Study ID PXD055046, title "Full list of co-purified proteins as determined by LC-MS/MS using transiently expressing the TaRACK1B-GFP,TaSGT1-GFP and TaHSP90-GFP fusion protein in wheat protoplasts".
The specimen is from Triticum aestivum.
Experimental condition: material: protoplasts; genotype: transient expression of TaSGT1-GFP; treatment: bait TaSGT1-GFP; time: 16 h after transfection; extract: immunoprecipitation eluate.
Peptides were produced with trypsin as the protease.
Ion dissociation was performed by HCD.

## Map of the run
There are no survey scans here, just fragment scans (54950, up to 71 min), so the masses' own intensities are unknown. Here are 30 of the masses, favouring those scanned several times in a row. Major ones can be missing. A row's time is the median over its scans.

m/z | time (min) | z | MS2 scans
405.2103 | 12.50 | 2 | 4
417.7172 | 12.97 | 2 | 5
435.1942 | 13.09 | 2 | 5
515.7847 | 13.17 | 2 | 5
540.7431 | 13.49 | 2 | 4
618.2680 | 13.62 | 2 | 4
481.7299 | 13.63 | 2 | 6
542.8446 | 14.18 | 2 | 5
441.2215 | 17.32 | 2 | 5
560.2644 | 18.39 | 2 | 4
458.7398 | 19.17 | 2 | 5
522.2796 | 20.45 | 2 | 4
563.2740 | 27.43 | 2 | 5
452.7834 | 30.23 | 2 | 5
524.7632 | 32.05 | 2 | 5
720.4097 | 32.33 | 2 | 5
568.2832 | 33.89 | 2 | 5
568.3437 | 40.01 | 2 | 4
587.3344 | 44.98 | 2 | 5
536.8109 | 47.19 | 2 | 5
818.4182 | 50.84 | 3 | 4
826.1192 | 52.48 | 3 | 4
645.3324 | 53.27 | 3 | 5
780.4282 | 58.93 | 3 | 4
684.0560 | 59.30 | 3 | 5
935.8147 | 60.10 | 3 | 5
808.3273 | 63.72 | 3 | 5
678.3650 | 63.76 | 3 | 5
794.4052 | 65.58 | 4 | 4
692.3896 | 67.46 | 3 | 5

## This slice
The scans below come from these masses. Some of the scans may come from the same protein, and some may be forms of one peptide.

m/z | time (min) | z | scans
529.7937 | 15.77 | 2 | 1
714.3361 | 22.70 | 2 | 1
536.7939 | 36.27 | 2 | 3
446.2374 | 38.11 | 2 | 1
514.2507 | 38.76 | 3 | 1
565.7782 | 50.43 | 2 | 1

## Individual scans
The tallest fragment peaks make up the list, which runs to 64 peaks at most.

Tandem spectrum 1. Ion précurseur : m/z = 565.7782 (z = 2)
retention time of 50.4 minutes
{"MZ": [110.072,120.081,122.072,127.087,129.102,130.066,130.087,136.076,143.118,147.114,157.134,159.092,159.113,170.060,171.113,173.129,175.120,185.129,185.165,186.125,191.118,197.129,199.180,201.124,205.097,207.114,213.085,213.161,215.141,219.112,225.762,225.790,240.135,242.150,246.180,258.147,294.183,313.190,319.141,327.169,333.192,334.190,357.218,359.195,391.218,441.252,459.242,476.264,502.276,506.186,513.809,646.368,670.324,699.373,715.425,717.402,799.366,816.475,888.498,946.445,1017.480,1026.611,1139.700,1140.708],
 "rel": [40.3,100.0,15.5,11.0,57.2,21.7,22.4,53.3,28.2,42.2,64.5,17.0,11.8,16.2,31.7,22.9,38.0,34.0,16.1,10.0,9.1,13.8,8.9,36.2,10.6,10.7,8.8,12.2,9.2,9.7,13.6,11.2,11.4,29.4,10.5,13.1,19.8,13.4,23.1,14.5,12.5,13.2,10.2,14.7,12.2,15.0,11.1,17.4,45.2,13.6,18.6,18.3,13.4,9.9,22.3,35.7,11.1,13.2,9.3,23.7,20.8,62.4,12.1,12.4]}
Peak identities: {"147.114": "y1 +K", "294.183": "y2 +F", "441.252": "y3 +F", "670.324": "y5 +ND", "799.366": "y6 +E", "946.445": "y7 +F", "1017.480": "y8 +A", "185.129": "b2 +IA", "129.102": "y1-H2O", "130.087": "y1-NH3", "157.134": "a2", "120.081": "F immonium"}
Candidate peptides: {"IAFENDFFK": "99%"}

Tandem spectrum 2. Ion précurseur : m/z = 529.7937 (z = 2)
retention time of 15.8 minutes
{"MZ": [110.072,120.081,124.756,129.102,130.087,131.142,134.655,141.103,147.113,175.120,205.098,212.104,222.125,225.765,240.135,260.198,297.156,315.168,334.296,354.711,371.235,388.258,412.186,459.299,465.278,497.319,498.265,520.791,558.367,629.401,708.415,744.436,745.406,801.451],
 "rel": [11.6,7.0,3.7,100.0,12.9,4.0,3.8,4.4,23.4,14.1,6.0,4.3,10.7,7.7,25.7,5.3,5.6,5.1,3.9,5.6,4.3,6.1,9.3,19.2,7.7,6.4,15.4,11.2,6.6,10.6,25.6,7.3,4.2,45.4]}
Peak identities: {"147.113": "y1 +K", "260.198": "y2 +L", "388.258": "y3 +Q", "459.299": "y4 +A", "558.367": "y5 +V", "629.401": "y6 +A", "744.436": "y7 +D", "801.451": "y8 +G", "465.278": "y9 2+ +K", "315.168": "b3 +EKG", "129.102": "y1-H2O", "130.087": "y1-NH3", "371.235": "y3-NH3", "240.135": "b2-H2O", "297.156": "b3-H2O", "412.186": "b4-H2O", "520.791": "parent-H2O 2+"}
Candidate peptides: {"EKGDAVAQLK": "99%"}

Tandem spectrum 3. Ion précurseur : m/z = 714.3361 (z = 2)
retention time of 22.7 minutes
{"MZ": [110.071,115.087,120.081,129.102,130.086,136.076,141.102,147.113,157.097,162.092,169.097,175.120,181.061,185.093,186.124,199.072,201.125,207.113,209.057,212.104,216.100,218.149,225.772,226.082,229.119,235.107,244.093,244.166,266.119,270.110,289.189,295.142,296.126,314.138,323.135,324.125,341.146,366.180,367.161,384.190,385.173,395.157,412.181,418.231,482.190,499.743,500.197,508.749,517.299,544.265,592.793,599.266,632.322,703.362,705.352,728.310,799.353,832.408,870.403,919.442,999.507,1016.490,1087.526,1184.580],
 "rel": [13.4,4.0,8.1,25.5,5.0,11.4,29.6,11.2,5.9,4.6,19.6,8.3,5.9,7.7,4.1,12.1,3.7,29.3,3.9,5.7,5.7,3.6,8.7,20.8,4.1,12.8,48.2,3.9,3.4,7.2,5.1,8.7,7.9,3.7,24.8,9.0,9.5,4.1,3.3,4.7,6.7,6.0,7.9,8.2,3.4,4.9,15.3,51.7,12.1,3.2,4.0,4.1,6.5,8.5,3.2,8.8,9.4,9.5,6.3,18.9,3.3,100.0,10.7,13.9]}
Peak identities: {"147.113": "y1 +K", "218.149": "y2 +A", "289.189": "y3 +A", "418.231": "y4 +E", "517.299": "y5 +V", "632.322": "y6 +D", "703.362": "y7 +A", "832.408": "y8 +E", "919.442": "y9 +S", "1016.490": "y10 +P", "508.749": "y10 2+", "1087.526": "y11 +A", "544.265": "y11 2+", "1184.580": "y12 +P", "592.793": "y12 2+", "244.093": "b2 +EN", "341.146": "b3 +P", "412.181": "b4 +A", "129.102": "y1-H2O", "130.086": "y1-NH3", "201.125": "y2-NH3", "499.743": "y10-H2O 2+", "226.082": "b2-H2O", "323.135": "b3-H2O", "395.157": "b4-NH3", "216.100": "a2", "384.190": "a4", "141.102": "PA-CO internal", "157.097": "PS-CO internal", "169.097": "PA internal", "185.093": "PS internal", "212.104": "NP internal", "229.119": "VE internal", "385.173": "APSE internal", "500.197": "PSEAD internal", "599.266": "PSEADV internal"}
Candidate peptides: {"ENPAPSEADVEAAK": "99%"}

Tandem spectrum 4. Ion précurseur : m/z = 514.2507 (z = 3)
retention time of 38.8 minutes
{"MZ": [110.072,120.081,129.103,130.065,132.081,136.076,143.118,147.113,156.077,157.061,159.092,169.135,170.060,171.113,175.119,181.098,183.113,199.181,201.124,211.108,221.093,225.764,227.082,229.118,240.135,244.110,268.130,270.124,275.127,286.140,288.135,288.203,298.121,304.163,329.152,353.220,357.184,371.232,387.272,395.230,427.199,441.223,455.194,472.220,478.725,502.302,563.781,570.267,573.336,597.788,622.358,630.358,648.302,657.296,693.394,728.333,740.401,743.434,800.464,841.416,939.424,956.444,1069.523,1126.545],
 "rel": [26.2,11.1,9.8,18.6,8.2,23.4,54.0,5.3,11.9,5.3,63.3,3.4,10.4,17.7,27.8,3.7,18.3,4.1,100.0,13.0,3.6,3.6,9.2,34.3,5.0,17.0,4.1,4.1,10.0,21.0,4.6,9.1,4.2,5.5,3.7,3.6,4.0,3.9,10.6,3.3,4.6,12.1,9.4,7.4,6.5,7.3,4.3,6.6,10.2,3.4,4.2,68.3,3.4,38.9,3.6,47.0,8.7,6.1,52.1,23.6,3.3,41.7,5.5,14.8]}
Peak identities: {"175.119": "y1 +R", "304.163": "y2 +E", "441.223": "y3 +H", "570.267": "y4 +E", "657.296": "y5 +S", "329.152": "y5 2+", "728.333": "y6 +A", "841.416": "y7 +L", "956.444": "y8 +D", "478.725": "y8 2+", "1069.523": "y9 +I", "1126.545": "y10 +G", "563.781": "y10 2+", "229.118": "b2 +VE", "472.220": "b4 +WG", "939.424": "y8-NH3", "648.302": "y11-NH3 2+", "211.108": "b2-H2O", "201.124": "a2", "143.118": "GI-CO internal", "171.113": "GI internal", "244.110": "WG internal", "286.140": "GID internal", "110.072": "H immonium", "159.092": "W immonium"}
Candidate peptides: {"VEWGIDLASEHER": "99%"}

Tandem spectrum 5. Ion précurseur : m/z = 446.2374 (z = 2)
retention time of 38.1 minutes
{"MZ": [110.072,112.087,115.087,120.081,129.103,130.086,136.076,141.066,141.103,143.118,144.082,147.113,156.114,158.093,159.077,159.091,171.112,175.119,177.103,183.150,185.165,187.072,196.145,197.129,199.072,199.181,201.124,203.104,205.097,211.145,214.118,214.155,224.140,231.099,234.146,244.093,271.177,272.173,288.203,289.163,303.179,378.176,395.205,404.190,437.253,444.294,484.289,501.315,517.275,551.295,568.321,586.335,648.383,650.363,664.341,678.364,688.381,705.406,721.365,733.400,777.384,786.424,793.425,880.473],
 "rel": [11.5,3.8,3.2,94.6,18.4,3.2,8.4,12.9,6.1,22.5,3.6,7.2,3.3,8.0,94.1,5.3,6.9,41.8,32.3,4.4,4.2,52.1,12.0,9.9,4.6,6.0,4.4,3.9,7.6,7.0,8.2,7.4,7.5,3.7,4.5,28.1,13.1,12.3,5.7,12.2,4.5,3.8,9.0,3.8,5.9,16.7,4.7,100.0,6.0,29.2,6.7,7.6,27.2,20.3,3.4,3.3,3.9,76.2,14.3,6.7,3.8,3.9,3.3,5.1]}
Peak identities: {"175.119": "y1 +R", "288.203": "y2 +L", "444.294": "y4 +GV", "501.315": "y5 +G", "648.383": "y6 +F", "705.406": "y7 +G", "187.072": "b2 +DA", "244.093": "b3 +G", "158.093": "y1-NH3", "271.177": "y2-NH3", "484.289": "y5-NH3", "688.381": "y7-NH3", "159.077": "a2", "177.103": "GF-CO internal", "205.097": "GF internal", "214.118": "GGV internal", "112.087": "R-NH3 immonium", "120.081": "F immonium"}
Candidate peptides: {"DAGFGGVLR": "99%"}

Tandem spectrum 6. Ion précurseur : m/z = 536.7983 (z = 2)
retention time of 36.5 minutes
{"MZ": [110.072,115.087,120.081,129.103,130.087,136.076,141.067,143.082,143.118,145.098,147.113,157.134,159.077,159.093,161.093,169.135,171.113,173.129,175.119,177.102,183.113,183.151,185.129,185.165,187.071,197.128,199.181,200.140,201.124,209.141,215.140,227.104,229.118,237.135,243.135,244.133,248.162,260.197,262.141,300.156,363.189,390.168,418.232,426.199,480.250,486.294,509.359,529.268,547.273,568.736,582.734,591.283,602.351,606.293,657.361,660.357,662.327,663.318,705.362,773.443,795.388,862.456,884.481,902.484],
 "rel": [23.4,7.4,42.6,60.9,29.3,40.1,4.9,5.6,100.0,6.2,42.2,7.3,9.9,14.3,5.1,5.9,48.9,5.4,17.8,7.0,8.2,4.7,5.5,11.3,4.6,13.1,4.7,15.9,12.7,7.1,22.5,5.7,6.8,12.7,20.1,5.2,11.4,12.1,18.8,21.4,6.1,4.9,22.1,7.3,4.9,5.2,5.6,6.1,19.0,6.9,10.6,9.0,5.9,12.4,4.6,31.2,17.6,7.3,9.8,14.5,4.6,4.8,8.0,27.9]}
Peak identities: {"147.113": "y1 +K", "262.141": "y2 +D", "418.232": "y4 +GV", "547.273": "y5 +E", "660.357": "y6 +L", "773.443": "y7 +I", "902.484": "y8 +E", "171.113": "b2 +AV", "300.156": "b3 +E", "129.103": "y1-H2O", "130.087": "y1-NH3", "244.133": "y2-H2O", "529.268": "y5-H2O", "884.481": "y8-H2O", "143.118": "a2", "159.077": "EG-CO internal", "187.071": "EG internal", "201.124": "VE-CO internal", "215.140": "EI-CO internal", "229.118": "VE internal", "243.135": "EI internal"}
Candidate peptides: {"AVEILEGVDK": "99%"}

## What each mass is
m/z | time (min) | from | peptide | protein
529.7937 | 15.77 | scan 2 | EKGDAVAQLK | asparagine--tRNA ligase (A0A3B5YTL5)
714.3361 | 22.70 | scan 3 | ENPAPSEADVEAAK | asparagine--tRNA ligase (A0A3B5YTL5)
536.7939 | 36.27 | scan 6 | AVEILEGVDK | asparagine--tRNA ligase (A0A3B5YTL5)
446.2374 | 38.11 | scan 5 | DAGFGGVLR | O-methyltransferase ZRP4 (A0A3B6NHD8)
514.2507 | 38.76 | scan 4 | VEWGIDLASEHER | asparagine--tRNA ligase (A0A3B5YTL5)
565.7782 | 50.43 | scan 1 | IAFENDFFK | asparagine--tRNA ligase (A0A3B5YTL5)

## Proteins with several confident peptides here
- Scans 1, 2, 3, 4 and 6: 5 peptides of asparagine--tRNA ligase (LOC123112165, A0A3B5YTL5). These scans cover residues 224-237, 242-251, 295-303, 416-425 and 431-443 of its 566 residues.